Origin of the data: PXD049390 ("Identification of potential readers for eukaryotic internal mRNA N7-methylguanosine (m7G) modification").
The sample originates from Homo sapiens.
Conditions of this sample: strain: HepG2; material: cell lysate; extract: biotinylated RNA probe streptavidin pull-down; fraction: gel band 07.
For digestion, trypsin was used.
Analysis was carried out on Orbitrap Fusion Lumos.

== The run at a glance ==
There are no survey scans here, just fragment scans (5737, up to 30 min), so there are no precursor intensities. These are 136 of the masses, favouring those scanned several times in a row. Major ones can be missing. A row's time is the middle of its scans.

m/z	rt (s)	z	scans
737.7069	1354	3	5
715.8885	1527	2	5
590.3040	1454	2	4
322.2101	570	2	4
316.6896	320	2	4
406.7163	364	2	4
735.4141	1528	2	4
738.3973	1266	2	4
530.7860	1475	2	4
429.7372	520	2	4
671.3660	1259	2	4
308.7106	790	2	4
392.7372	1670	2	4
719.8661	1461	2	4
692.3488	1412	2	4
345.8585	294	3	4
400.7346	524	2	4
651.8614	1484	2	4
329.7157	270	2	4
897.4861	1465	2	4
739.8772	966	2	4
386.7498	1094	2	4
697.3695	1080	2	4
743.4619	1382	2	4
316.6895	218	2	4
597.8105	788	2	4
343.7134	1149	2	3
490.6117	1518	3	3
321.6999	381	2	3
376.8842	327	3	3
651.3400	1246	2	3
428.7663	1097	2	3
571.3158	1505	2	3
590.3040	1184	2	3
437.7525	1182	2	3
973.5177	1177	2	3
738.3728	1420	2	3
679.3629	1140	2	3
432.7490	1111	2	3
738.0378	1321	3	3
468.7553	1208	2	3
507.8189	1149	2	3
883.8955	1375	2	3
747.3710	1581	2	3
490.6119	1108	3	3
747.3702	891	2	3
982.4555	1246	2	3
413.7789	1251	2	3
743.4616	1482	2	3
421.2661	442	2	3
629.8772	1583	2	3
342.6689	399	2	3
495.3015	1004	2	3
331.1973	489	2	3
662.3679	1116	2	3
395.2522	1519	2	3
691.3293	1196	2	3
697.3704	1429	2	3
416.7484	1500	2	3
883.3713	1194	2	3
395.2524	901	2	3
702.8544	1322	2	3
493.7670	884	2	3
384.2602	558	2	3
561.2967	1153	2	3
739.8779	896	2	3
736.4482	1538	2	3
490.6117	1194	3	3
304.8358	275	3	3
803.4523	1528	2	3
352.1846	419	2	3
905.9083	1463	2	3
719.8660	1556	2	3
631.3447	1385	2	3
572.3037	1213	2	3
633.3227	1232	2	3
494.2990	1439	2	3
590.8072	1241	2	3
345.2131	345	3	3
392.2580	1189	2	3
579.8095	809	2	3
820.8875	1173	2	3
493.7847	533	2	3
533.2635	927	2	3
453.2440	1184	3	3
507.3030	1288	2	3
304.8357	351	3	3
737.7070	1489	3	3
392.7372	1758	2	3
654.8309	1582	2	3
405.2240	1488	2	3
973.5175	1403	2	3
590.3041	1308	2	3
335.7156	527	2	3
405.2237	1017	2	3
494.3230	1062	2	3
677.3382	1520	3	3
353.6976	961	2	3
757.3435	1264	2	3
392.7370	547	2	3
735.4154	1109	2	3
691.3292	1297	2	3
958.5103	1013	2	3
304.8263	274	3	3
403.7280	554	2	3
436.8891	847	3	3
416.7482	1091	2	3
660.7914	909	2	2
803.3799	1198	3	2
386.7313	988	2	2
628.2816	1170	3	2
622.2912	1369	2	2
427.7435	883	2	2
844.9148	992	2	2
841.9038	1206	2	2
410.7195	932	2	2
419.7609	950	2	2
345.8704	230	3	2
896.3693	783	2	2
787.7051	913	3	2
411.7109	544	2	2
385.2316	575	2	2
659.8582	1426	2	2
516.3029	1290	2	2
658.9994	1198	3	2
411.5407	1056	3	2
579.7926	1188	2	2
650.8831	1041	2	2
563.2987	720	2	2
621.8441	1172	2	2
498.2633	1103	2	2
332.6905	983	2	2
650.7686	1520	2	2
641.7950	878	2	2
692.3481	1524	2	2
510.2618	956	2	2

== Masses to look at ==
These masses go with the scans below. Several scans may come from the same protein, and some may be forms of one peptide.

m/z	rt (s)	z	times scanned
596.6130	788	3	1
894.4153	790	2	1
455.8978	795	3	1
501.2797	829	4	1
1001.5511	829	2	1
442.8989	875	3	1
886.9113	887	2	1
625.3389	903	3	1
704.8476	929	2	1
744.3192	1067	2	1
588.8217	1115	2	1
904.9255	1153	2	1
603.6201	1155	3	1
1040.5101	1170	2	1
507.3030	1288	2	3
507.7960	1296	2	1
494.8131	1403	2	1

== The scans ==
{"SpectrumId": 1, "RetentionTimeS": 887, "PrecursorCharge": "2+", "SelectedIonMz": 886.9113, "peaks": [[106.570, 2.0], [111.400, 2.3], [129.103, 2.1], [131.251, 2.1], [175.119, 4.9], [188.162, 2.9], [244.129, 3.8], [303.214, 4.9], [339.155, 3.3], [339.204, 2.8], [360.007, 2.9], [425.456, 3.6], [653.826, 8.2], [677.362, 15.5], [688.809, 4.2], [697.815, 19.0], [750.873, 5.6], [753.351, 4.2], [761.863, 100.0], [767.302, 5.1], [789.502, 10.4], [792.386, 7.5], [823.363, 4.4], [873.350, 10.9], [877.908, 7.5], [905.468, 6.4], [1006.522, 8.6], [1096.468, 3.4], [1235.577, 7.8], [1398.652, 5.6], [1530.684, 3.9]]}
Ions assigned: 175.119 = y1 +R | 303.214 = y2 +K | 677.362 = y6 | 792.386 = y7 +N[Deamidated] | 905.468 = y8 +L | 1006.522 = y9 +T | 1235.577 = y11 +ND | 1398.652 = y12 +Y | 244.129 = b2 +KD | 767.302 = b6 | 1096.468 = b9 +TLN[Deamidated] | 877.908 = parent-H2O++
Call: KDMYNDTLN[Deamidated]GSTEKR - high
Protein: KH domain-containing RNA-binding protein QKI (QKI, Q96PU8)

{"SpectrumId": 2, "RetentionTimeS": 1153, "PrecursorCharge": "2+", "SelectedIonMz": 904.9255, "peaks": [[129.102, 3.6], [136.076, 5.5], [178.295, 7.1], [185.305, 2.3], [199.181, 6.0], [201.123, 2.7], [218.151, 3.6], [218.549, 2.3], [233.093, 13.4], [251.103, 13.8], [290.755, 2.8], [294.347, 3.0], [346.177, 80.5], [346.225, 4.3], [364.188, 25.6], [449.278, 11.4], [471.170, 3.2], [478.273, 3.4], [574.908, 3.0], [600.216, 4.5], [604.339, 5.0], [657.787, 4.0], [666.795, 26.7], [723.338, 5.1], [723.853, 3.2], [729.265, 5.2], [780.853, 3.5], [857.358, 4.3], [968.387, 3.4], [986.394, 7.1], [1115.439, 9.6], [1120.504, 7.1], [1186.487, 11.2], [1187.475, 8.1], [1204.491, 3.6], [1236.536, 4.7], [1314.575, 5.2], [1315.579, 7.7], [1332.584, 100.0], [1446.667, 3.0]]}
Ions assigned: 218.151 = y2 +AK | 1120.504 = y9 | 1332.584 = y11 +PD | 666.795 = y11++ | 723.338 = y12++ +I | 251.103 = b2 +YS | 364.188 = b3 +L | 129.102 = y1-H2O | 201.123 = y2-NH3 | 1314.575 = y11-H2O | 657.787 = y11-H2O++ | 233.093 = b2-H2O | 346.177 = b3-H2O | 471.170 = int(PDEE) | 600.216 = int(PDEEE) | 136.076 = Y immonium | 1315.579 = y11-H2O 13C
Call: YSLIPDEEEEKEEAK - fairly high
Protein: Zinc finger CCHC domain-containing protein 17 (ZCCHC17, Q9NP64)

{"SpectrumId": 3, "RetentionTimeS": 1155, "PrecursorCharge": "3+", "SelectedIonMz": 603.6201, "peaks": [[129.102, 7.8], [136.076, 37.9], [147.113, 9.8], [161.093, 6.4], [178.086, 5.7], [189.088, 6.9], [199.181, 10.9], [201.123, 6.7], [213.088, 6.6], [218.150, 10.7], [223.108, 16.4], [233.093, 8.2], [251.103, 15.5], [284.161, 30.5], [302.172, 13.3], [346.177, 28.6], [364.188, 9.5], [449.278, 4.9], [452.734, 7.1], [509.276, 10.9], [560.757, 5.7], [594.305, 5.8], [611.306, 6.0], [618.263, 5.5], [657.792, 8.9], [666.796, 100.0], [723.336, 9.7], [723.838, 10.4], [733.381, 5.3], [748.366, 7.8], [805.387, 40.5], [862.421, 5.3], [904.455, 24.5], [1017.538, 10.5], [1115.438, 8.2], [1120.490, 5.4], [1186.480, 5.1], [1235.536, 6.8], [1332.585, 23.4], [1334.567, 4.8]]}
Same neutral mass as scan 2, in a different charge state and at about the same time. Shared peaks include that scan's b2, b3, y2, y9, y11, y11++ and y12++.
Ions assigned: 147.113 = y1 +K | 218.150 = y2 +A | 733.381 = y6 | 862.421 = y7 +E | 1120.490 = y9 +EE | 560.757 = y9++ | 1235.536 = y10 +D | 618.263 = y10++ | 1332.585 = y11 +P | 666.796 = y11++ | 723.336 = y12++ +I | 251.103 = b2 +YS | 364.188 = b3 +L | 129.102 = y1-H2O | 201.123 = y2-NH3 | 657.792 = y11-H2O++ | 233.093 = b2-H2O | 346.177 = b3-H2O | 223.108 = a2 | 213.088 = int(PD) | 136.076 = Y immonium | 723.838 = y12++ 13C
Call: YSLIPDEEEEKEEAK - high
Protein: Zinc finger CCHC domain-containing protein 17 (ZCCHC17, Q9NP64)
Likely also present: STLVGHDTFTK (2+, m/z 603.31): 189.088 = b2 | 302.172 = b3 | 611.306 = y5 | 748.366 = y6 | 805.387 = y7 | 904.455 = y8 | 1017.538 = y9

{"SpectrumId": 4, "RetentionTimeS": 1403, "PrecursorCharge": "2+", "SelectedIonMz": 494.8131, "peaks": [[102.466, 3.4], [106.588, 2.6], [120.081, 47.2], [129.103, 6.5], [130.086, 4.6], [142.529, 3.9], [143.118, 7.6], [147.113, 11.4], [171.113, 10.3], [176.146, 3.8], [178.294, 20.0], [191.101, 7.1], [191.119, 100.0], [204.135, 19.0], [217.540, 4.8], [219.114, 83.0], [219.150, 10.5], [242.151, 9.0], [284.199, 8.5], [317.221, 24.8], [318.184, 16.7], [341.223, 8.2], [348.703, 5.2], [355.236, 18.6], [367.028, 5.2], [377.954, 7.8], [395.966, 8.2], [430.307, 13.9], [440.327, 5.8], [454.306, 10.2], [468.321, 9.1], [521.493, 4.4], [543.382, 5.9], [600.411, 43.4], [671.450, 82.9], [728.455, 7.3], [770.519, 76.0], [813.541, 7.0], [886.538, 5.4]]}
Ions assigned: 147.113 = y1 +K | 204.135 = y2 +G | 317.221 = y3 +L | 430.307 = y4 +L | 600.411 = y6 +GL | 671.450 = y7 +A | 770.519 = y8 +V | 219.114 = b2 +AF | 318.184 = b3 +V | 129.103 = y1-H2O | 130.086 = y1-NH3 | 191.119 = a2 | 143.118 = int(VA-CO) | 171.113 = int(VA) | 242.151 = int(AGL) | 284.199 = int(GLL) | 341.223 = int(VAGL) | 355.236 = int(AGLL) | 120.081 = F immonium
Call: AFVAGLLLGK - high
Protein: TATA box-binding protein-associated factor RNA polymerase I subunit A (TAF1A, Q15573)

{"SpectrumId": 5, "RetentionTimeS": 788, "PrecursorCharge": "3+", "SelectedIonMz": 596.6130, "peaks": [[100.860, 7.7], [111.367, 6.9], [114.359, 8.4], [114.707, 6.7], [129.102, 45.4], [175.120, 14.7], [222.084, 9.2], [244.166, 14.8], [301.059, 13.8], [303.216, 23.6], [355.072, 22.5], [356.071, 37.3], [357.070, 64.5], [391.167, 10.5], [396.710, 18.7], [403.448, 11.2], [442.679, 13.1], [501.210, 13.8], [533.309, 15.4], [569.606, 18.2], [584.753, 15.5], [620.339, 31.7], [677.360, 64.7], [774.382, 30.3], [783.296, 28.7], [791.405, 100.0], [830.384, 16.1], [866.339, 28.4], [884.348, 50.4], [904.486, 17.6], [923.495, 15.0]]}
Relative to scan 1, the neutral mass is about 15.01 Da heavier. Recurring here: that scan's y1, y2 and y6.
Ions assigned: 175.120 = y1 +R | 303.216 = y2 +K | 533.309 = y4 +TE | 620.339 = y5 +S | 677.360 = y6 +G | 791.405 = y7 +N | 904.486 = y8 +L | 391.167 = b3 +KDM[Oxidation] | 783.296 = b6 +YND | 884.348 = b7 +T | 442.679 = b7++ | 584.753 = b10++ +LNG | 774.382 = y7-NH3 | 866.339 = b7-H2O
Call: KDM[Oxidation]YNDTLNGSTEKR - high
Protein: KH domain-containing RNA-binding protein QKI (QKI, Q96PU8)

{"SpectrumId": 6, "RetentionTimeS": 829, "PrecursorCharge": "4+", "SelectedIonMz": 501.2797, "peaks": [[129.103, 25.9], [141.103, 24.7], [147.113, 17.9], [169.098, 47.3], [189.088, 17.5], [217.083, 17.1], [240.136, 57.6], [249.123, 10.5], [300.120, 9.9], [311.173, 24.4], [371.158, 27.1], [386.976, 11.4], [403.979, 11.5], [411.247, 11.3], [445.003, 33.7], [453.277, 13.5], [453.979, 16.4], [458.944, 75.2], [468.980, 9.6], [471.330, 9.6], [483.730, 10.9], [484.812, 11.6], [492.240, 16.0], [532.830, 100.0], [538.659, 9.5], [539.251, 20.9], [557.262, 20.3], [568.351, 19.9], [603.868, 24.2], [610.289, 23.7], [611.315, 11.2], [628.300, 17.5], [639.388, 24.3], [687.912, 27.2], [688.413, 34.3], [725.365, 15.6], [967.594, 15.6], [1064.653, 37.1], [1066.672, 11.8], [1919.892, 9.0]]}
Ions assigned: 147.113 = y1 +K | 471.330 = y4 +PVK | 967.594 = y9 | 1064.653 = y10 +P | 532.830 = y10++ | 568.351 = y11++ +A | 603.868 = y12++ +A | 639.388 = y13++ +A | 687.912 = y14++ +P | 458.944 = y14+++ | 538.659 = y17+++ +PAA | 217.083 = b2 +SE | 557.262 = b6 | 628.300 = b7 +A | 129.103 = y1-H2O | 300.120 = b3-H2O | 371.158 = b4-H2O | 539.251 = b6-H2O | 610.289 = b7-H2O | 189.088 = a2 | 141.103 = int(AP-CO) | 169.098 = int(AP) | 240.136 = int(APA) | 311.173 = int(APAA) | 688.413 = y14++ 13C
Call: SETAPAAPAAAPPAEKAPVKK - high
Protein: Histone H1.2 (H1-2, P16403)

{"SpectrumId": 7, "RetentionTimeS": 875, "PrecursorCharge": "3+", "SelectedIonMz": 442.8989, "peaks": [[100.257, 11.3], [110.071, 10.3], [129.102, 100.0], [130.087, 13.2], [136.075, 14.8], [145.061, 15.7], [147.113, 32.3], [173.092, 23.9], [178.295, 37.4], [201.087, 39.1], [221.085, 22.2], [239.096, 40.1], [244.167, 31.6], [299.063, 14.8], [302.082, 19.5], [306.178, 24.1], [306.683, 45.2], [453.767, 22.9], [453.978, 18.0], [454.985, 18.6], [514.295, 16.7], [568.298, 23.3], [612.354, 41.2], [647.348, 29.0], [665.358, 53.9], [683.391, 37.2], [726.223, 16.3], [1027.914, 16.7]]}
Ions assigned: none made
Call: no confident match

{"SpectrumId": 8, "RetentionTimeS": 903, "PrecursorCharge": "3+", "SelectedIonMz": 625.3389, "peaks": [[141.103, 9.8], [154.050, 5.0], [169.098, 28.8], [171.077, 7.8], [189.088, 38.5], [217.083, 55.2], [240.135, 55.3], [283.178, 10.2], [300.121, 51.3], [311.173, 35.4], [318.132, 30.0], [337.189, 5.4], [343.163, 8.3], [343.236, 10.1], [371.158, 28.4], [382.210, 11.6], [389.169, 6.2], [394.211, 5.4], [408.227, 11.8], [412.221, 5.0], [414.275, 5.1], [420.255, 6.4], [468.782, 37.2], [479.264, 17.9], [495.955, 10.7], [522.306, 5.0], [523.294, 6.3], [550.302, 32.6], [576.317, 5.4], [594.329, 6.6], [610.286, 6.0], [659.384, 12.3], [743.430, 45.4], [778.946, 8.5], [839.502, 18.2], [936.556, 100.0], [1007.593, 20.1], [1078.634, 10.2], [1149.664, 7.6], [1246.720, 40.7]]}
Relative to scan 6, the neutral mass is about 128.09 Da lighter. Shared peaks include scan 6's b2. Shifted by that mass, divided by the ion's charge: scan 6's y4 to 343.236 (y3 here), y9 to 839.502 (y8 here), y10 to 936.556 (y9 here), y10++ to 468.782 (y9++ here).
Ions assigned: 343.236 = y3 +PVK | 414.275 = y4 +A | 839.502 = y8 | 420.255 = y8++ | 936.556 = y9 +P | 468.782 = y9++ | 1007.593 = y10 +A | 1078.634 = y11 +A | 1149.664 = y12 +A | 1246.720 = y13 +P | 659.384 = y14++ +A | 743.430 = y16++ +PA | 778.946 = y17++ +A | 217.083 = b2 +SE | 318.132 = b3 +T | 389.169 = b4 +A | 300.121 = b3-H2O | 371.158 = b4-H2O | 610.286 = b7-H2O | 189.088 = a2 | 141.103 = int(AP-CO) | 169.098 = int(AP) | 240.135 = int(APA) | 311.173 = int(APAA) | 337.189 = int(PAAP) | 408.227 = int(PAAPA) | 479.264 = int(PAAPAA) | 594.329 = int(PPAEKA)
Call: SETAPAAPAAAPPAEKAPVK - high
Protein: Histone H1.2 (H1-2, P16403)

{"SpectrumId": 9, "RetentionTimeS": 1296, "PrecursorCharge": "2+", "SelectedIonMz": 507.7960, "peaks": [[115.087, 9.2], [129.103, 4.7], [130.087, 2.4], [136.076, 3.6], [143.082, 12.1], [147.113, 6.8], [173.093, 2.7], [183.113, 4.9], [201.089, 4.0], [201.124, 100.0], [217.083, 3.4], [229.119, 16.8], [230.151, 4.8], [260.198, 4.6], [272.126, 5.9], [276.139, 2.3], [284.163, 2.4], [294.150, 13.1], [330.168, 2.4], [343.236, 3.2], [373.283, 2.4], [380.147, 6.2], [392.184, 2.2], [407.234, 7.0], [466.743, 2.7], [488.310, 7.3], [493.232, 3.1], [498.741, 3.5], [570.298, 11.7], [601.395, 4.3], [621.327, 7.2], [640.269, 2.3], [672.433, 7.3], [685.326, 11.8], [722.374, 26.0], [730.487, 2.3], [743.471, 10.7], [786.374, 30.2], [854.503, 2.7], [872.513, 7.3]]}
Ions assigned: 147.113 = y1 +K | 260.198 = y2 +L | 373.283 = y3 +I | 488.310 = y4 +N[Deamidated] | 601.395 = y5 +I | 672.433 = y6 +A | 743.471 = y7 +A | 872.513 = y8 +E | 143.082 = b2 +AA | 272.126 = b3 +E | 129.103 = y1-H2O | 130.087 = y1-NH3 | 854.503 = y8-H2O | 115.087 = a2
Call: AAEAAIN[Deamidated]ILK - high
Protein: Interferon-inducible double-stranded RNA-dependent protein kinase activator A (PRKRA, O75569)

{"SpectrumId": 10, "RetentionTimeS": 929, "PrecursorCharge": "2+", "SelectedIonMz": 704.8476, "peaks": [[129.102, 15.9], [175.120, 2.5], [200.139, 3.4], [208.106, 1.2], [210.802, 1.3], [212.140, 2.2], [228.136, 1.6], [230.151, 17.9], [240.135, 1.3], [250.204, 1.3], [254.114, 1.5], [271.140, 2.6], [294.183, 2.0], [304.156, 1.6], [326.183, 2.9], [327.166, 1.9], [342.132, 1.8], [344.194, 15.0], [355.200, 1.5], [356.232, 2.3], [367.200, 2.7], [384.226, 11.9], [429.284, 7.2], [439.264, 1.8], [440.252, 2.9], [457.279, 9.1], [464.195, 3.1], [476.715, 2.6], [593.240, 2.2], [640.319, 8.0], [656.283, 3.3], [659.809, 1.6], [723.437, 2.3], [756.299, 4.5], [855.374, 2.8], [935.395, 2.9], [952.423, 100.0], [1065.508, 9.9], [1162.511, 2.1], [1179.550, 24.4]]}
Ions assigned: 175.120 = y1 +R | 464.195 = y3 +C[Carbamidomethyl]E | 593.240 = y4 +E | 756.299 = y5 +Y | 855.374 = y6 +V | 952.423 = y7 +P | 476.715 = y7++ | 1065.508 = y8 +I | 1179.550 = y9 +N | 230.151 = b2 +TK | 344.194 = b3 +N | 457.279 = b4 +I | 935.395 = y7-NH3 | 212.140 = b2-H2O | 326.183 = b3-H2O | 327.166 = b3-NH3 | 439.264 = b4-H2O | 440.252 = b4-NH3 | 429.284 = a4 | 200.139 = int(NI-CO) | 228.136 = int(NI) | 356.232 = int(KNI)
Call: TKNIPVYEC[Carbamidomethyl]ER - high
Protein: Interferon-inducible double-stranded RNA-dependent protein kinase activator A (PRKRA, O75569)

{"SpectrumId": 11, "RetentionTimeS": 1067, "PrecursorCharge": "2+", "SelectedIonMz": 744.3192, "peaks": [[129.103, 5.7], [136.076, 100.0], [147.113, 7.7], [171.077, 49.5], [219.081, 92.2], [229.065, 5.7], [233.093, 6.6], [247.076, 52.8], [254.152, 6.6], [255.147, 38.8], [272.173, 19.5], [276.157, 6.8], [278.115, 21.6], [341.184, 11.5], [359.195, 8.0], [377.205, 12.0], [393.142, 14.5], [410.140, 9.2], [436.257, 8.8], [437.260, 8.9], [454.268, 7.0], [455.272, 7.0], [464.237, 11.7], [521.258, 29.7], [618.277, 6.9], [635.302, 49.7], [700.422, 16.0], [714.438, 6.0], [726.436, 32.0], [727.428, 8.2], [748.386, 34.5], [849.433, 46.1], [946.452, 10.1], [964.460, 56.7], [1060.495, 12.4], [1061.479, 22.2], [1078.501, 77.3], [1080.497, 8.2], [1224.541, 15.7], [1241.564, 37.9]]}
Ions assigned: 147.113 = y1 +K | 276.157 = y2 +E | 377.205 = y3 +T | 464.237 = y4 +S | 521.258 = y5 +G | 635.302 = y6 +N | 748.386 = y7 +L | 849.433 = y8 +T | 964.460 = y9 +D | 1078.501 = y10 +N | 1241.564 = y11 +Y | 247.076 = b2 +DM | 410.140 = b3 +Y | 129.103 = y1-H2O | 359.195 = y3-H2O | 618.277 = y6-NH3 | 946.452 = y9-H2O | 1060.495 = y10-H2O | 1061.479 = y10-NH3 | 1224.541 = y11-NH3 | 229.065 = b2-H2O | 219.081 = a2 | 278.115 = int(YN) | 393.142 = int(YND) | 136.076 = Y immonium
Call: DMYNDTLNGSTEK - high
Protein: KH domain-containing RNA-binding protein QKI (QKI, Q96PU8)

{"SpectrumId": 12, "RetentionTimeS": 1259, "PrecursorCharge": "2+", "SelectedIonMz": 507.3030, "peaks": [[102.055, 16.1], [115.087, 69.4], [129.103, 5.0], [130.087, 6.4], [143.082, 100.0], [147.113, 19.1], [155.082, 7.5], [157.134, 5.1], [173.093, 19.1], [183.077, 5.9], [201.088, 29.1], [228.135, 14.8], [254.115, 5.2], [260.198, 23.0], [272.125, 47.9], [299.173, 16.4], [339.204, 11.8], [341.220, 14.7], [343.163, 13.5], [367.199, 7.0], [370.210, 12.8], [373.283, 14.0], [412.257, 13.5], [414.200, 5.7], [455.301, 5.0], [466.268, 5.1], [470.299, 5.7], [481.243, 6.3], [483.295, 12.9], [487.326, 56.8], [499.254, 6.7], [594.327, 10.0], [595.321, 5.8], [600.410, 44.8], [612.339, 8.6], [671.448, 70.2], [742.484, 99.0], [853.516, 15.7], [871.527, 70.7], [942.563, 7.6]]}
Against scan 9, the neutral mass is about 0.99 Da lighter. Shared peaks include that scan's b2, b3, y1, y2 and y3. Moved by the same mass: scan 9's y4 to 487.326, y5 to 600.410, y6 to 671.448, y7 to 742.484, y8 to 871.527.
Ions assigned: 147.113 = y1 +K | 260.198 = y2 +L | 373.283 = y3 +I | 487.326 = y4 +N | 600.410 = y5 +I | 671.448 = y6 +A | 742.484 = y7 +A | 871.527 = y8 +E | 942.563 = y9 +A | 143.082 = b2 +AA | 272.125 = b3 +E | 343.163 = b4 +A | 414.200 = b5 +A | 129.103 = y1-H2O | 130.087 = y1-NH3 | 470.299 = y4-NH3 | 853.516 = y8-H2O | 254.115 = b3-H2O | 115.087 = a2 | 173.093 = int(AE-CO) | 183.077 = int(AE-H2O) | 201.088 = int(AE) | 228.135 = int(IN) | 299.173 = int(AIN) | 341.220 = int(INI) | 370.210 = int(AAIN) | 412.257 = int(AINI) | 102.055 = E immonium
Call: AAEAAINILK - high
Protein: Interferon-inducible double-stranded RNA-dependent protein kinase activator A (PRKRA, O75569)

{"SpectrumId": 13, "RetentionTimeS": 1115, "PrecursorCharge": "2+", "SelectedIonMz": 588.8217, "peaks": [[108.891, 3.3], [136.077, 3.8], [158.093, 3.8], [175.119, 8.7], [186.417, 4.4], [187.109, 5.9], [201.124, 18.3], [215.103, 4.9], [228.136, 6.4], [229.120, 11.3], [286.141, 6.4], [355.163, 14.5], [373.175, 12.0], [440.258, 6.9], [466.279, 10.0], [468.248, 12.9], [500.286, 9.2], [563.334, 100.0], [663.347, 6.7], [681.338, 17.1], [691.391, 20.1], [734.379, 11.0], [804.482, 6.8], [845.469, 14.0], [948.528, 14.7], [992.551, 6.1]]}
Ions assigned: 175.119 = y1 +R | 466.279 = y4 +PPP | 563.334 = y5 +P | 691.391 = y6 +Q | 804.482 = y7 +L | 948.528 = y9 +GS | 229.120 = b2 +DL | 286.141 = b3 +G | 373.175 = b4 +S | 158.093 = y1-NH3 | 355.163 = b4-H2O | 468.248 = b5-H2O | 201.124 = a2
Call: DLGSLQPPPPR - high
Protein: Isoform 3 of Epsilon-sarcoglycan (SGCE, O43556-4) (or a close relative)

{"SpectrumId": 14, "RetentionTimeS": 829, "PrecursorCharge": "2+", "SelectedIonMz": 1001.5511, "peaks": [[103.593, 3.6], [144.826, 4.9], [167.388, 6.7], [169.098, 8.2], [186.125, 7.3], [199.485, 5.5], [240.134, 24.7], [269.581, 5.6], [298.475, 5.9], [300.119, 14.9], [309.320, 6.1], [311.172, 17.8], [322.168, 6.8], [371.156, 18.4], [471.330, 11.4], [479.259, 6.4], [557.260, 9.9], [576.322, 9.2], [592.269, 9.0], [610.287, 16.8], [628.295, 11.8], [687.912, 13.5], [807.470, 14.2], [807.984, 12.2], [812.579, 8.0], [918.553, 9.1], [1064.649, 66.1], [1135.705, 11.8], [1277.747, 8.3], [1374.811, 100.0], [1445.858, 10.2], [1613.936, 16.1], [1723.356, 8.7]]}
Same neutral mass as scan 6, in a different charge state and at about the same time. Recurring here: scan 6's b6, b7, y4, y10 and y14++.
Ions assigned: 471.330 = y4 | 1064.649 = y10 | 1135.705 = y11 +A | 1277.747 = y13 +AA | 1374.811 = y14 +P | 687.912 = y14++ | 1445.858 = y15 +A | 1613.936 = y17 +PA | 807.470 = y17++ | 557.260 = b6 | 628.295 = b7 +A | 300.119 = b3-H2O | 371.156 = b4-H2O | 610.287 = b7-H2O | 169.098 = int(AP) | 240.134 = int(APA) | 311.172 = int(APAA) | 479.259 = int(PAAPAA)
Call: SETAPAAPAAAPPAEKAPVKK - fairly high
Protein: Histone H1.2 (H1-2, P16403)

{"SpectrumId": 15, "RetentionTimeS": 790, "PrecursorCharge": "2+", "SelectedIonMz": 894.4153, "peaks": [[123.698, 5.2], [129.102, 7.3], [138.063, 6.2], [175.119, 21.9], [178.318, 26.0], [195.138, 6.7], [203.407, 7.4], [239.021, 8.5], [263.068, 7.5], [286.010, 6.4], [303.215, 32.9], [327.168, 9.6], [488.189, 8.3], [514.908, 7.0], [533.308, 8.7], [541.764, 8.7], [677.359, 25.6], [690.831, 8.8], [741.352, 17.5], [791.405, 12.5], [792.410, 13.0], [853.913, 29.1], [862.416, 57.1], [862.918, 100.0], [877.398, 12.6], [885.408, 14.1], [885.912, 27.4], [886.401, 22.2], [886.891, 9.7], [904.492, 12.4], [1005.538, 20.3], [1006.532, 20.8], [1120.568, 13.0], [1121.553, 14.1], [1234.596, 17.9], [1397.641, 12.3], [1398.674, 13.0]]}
The same neutral mass as scan 5, at another charge and at about the same time. The peaks in common include scan 5's y1, y2, y4, y6, y7 and y8.
Ions assigned: 175.119 = y1 +R | 303.215 = y2 +K | 533.308 = y4 +TE | 677.359 = y6 +GS | 791.405 = y7 +N | 904.492 = y8 +L | 1005.538 = y9 +T | 1120.568 = y10 +D | 1234.596 = y11 +N | 690.831 = y12-NH3++ | 327.168 = b3-CH4SO | 862.416 = parent-CH4SO++ | 885.408 = parent-H2O++ | 885.912 = parent-NH3++ | 862.918 = parent-CH4SO++ 13C
Call: KDM[Oxidation]YNDTLNGSTEKR - high
Protein: KH domain-containing RNA-binding protein QKI (QKI, Q96PU8)

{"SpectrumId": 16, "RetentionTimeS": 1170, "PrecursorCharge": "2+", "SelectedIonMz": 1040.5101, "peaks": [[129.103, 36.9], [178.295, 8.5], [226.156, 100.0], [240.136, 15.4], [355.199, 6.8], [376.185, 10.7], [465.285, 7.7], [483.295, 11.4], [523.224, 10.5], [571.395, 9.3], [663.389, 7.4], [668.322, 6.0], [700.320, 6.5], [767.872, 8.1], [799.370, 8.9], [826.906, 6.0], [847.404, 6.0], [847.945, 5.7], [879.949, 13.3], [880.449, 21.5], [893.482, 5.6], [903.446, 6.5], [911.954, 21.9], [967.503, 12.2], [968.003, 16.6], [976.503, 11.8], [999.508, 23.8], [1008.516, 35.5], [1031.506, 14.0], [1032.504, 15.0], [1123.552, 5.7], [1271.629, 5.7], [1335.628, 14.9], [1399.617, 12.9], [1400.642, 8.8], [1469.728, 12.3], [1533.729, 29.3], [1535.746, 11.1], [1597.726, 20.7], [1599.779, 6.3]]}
Ions assigned: 376.185 = y3 +NDK | 523.224 = y4 +M[Oxidation] | 1399.617 = y11 | 700.320 = y11++ | 1597.726 = y13 +PT | 799.370 = y13++ | 911.954 = y15++ +PK | 355.199 = b3 +EKP | 483.295 = b4 +K | 893.482 = b8 | 129.103 = y1-H2O | 847.404 = y7-CH4SO | 1123.552 = y9-CH4SO | 1335.628 = y11-CH4SO | 668.322 = y11-CH4SO++ | 1533.729 = y13-CH4SO | 879.949 = y15-CH4SO++ | 903.446 = y15-NH3++ | 240.136 = b2-H2O | 465.285 = b4-H2O | 663.389 = b6-H2O | 1008.516 = parent-CH4SO++ | 1031.506 = parent-H2O++ | 880.449 = y15-CH4SO++ 13C
Call: EKPKPTPDYLM[Oxidation]QLM[Oxidation]NDK - fairly high
Protein: KH domain-containing RNA-binding protein QKI (QKI, Q96PU8)

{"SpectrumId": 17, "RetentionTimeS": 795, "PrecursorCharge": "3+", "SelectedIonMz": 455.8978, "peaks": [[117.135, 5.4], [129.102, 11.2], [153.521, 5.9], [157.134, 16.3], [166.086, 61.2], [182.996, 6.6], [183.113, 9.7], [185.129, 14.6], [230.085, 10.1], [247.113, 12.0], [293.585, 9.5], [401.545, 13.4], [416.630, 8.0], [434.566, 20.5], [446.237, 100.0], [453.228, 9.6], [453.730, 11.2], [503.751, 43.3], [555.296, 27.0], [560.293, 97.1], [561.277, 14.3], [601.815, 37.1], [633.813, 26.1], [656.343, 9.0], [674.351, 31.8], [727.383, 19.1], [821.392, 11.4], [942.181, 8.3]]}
Ions assigned: 446.237 = y4 | 453.228 = y8++ | 503.751 = y9++ +T | 560.293 = y10++ +I | 633.813 = y11++ +M[Oxidation] | 247.113 = b2 +VM[Oxidation] | 601.815 = y11-CH4SO++ | 183.113 = b2-CH4SO | 434.566 = parent-CH4SO+++
Call: VM[Oxidation]ITTSRDPSSR - fairly high
Protein: U3 small nucleolar ribonucleoprotein protein IMP4 (IMP4, Q96G21)

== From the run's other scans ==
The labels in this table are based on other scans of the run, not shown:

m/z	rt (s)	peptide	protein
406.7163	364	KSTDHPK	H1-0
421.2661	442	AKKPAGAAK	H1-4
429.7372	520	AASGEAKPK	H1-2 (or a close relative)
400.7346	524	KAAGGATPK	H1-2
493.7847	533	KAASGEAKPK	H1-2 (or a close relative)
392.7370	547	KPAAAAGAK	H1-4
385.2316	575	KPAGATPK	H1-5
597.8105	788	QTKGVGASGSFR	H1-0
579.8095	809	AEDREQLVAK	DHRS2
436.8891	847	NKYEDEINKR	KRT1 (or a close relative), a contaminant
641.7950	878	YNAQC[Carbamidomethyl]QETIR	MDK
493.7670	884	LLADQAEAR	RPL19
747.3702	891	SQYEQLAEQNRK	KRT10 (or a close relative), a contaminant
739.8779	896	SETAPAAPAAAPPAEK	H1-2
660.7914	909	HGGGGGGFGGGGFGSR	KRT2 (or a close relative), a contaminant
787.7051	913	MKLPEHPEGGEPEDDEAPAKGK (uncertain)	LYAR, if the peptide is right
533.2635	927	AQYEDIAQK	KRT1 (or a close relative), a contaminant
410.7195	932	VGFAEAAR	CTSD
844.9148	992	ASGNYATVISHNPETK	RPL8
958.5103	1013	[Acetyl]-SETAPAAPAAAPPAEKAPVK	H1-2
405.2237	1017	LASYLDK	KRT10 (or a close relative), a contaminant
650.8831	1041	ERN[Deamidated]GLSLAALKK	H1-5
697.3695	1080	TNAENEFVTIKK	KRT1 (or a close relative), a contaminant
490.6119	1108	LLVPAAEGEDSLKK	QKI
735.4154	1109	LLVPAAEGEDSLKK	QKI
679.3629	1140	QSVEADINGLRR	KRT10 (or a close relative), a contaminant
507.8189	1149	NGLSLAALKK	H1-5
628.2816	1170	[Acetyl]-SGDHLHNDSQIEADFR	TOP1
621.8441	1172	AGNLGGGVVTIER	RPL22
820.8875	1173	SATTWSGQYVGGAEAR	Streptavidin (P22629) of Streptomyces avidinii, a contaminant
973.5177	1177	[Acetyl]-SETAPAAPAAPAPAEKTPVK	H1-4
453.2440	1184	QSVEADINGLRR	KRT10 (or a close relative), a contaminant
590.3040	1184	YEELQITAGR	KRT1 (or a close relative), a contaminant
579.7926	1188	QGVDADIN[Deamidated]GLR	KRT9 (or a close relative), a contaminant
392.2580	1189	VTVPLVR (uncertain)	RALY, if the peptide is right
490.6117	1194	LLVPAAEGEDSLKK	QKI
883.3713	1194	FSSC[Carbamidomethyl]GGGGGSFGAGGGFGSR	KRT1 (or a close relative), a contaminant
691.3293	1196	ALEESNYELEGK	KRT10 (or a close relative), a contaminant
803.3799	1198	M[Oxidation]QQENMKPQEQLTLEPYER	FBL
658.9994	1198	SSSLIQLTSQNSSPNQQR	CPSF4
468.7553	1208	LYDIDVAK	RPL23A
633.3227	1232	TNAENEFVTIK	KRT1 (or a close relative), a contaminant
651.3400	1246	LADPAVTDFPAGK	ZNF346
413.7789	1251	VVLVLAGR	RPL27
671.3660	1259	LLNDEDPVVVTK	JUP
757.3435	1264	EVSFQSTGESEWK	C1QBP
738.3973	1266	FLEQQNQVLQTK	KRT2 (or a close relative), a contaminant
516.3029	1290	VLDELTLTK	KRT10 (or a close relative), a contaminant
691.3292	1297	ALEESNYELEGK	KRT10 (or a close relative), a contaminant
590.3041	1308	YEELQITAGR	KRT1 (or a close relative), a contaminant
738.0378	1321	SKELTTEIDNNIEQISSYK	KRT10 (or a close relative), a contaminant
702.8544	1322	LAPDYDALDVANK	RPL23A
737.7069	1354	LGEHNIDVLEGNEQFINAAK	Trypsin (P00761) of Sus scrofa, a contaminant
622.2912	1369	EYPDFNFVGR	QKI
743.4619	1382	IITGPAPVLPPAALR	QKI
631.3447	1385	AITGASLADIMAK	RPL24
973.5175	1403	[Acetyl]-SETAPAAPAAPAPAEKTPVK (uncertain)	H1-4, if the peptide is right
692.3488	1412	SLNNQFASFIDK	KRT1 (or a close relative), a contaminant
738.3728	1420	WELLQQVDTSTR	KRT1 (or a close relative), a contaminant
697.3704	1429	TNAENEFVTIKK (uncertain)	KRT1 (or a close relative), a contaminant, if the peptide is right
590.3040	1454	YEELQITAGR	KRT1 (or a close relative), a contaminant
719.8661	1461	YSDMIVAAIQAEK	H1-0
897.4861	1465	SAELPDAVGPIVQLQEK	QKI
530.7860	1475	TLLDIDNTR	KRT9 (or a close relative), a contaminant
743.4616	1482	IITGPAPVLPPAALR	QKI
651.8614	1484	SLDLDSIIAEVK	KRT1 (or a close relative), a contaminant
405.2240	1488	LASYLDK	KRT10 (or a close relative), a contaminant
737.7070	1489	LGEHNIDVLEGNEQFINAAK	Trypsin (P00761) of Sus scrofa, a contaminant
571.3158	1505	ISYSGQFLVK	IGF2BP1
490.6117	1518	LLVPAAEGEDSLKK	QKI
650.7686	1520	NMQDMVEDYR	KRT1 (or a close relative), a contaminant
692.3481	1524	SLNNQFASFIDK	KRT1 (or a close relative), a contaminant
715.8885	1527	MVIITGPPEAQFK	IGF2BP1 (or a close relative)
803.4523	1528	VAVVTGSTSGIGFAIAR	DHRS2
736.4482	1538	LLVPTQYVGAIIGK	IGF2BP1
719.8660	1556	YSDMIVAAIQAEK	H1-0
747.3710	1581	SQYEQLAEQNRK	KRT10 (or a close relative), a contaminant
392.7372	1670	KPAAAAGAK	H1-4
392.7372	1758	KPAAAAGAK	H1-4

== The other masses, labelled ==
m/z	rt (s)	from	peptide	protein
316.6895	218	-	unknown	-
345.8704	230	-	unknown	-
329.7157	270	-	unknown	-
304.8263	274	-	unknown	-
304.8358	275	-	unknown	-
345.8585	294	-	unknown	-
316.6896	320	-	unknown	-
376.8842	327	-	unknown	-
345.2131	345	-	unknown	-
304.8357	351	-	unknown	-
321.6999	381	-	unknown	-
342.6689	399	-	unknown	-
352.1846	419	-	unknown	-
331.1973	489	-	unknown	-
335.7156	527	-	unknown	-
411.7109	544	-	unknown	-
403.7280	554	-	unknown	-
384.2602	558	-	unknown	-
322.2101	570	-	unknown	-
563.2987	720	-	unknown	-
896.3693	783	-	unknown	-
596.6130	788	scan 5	KDM[Oxidation]YNDTLNGSTEKR	QKI
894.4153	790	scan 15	KDM[Oxidation]YNDTLNGSTEKR	QKI
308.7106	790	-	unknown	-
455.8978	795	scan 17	VM[Oxidation]ITTSRDPSSR	IMP4
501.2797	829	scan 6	SETAPAAPAAAPPAEKAPVKK	H1-2
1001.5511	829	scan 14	SETAPAAPAAAPPAEKAPVKK	H1-2
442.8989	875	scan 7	unknown	-
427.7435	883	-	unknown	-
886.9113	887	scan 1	KDMYNDTLN[Deamidated]GSTEKR	QKI
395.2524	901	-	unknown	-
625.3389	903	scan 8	SETAPAAPAAAPPAEKAPVK	H1-2
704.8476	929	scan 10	TKNIPVYEC[Carbamidomethyl]ER	PRKRA
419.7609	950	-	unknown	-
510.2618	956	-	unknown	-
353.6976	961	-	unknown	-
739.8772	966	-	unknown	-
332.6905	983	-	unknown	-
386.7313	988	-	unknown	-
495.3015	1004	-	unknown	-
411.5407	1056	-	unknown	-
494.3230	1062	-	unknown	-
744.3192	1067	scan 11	DMYNDTLNGSTEK	QKI
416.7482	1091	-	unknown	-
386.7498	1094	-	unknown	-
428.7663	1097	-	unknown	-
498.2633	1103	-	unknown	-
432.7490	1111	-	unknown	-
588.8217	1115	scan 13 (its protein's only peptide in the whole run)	DLGSLQPPPPR	SGCE (or a close relative) (rests on one peptide)
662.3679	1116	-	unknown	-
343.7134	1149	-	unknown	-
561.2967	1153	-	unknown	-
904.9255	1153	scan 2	YSLIPDEEEEKEEAK	ZCCHC17
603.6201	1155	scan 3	YSLIPDEEEEKEEAK	ZCCHC17
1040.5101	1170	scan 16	EKPKPTPDYLM[Oxidation]QLM[Oxidation]NDK	QKI
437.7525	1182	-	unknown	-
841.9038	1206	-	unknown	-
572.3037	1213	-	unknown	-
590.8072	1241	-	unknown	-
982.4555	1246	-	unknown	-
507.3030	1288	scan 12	AAEAAINILK	PRKRA
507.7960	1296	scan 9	AAEAAIN[Deamidated]ILK	PRKRA
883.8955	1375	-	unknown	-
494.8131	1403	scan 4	AFVAGLLLGK	TAF1A
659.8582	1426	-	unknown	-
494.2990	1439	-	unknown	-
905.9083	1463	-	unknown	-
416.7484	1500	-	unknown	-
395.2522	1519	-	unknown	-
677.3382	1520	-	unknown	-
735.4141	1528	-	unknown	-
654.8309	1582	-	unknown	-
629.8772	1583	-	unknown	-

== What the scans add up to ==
- Scans 1, 5, 11, 15 and 16: 3 peptides of KH domain-containing RNA-binding protein QKI (QKI, Q96PU8). These scans cover residues 9-25 and 54-68 of its 341 residues.
- Scans 6, 8 and 14: 2 peptides of Histone H1.2 (H1-2, P16403). These scans cover residues 2-22 of its 213 residues.
- Scans 9, 10 and 12: 2 peptides of Interferon-inducible double-stranded RNA-dependent protein kinase activator A (PRKRA, O75569). These scans cover residues 46-56 and 91-100 of its 313 residues.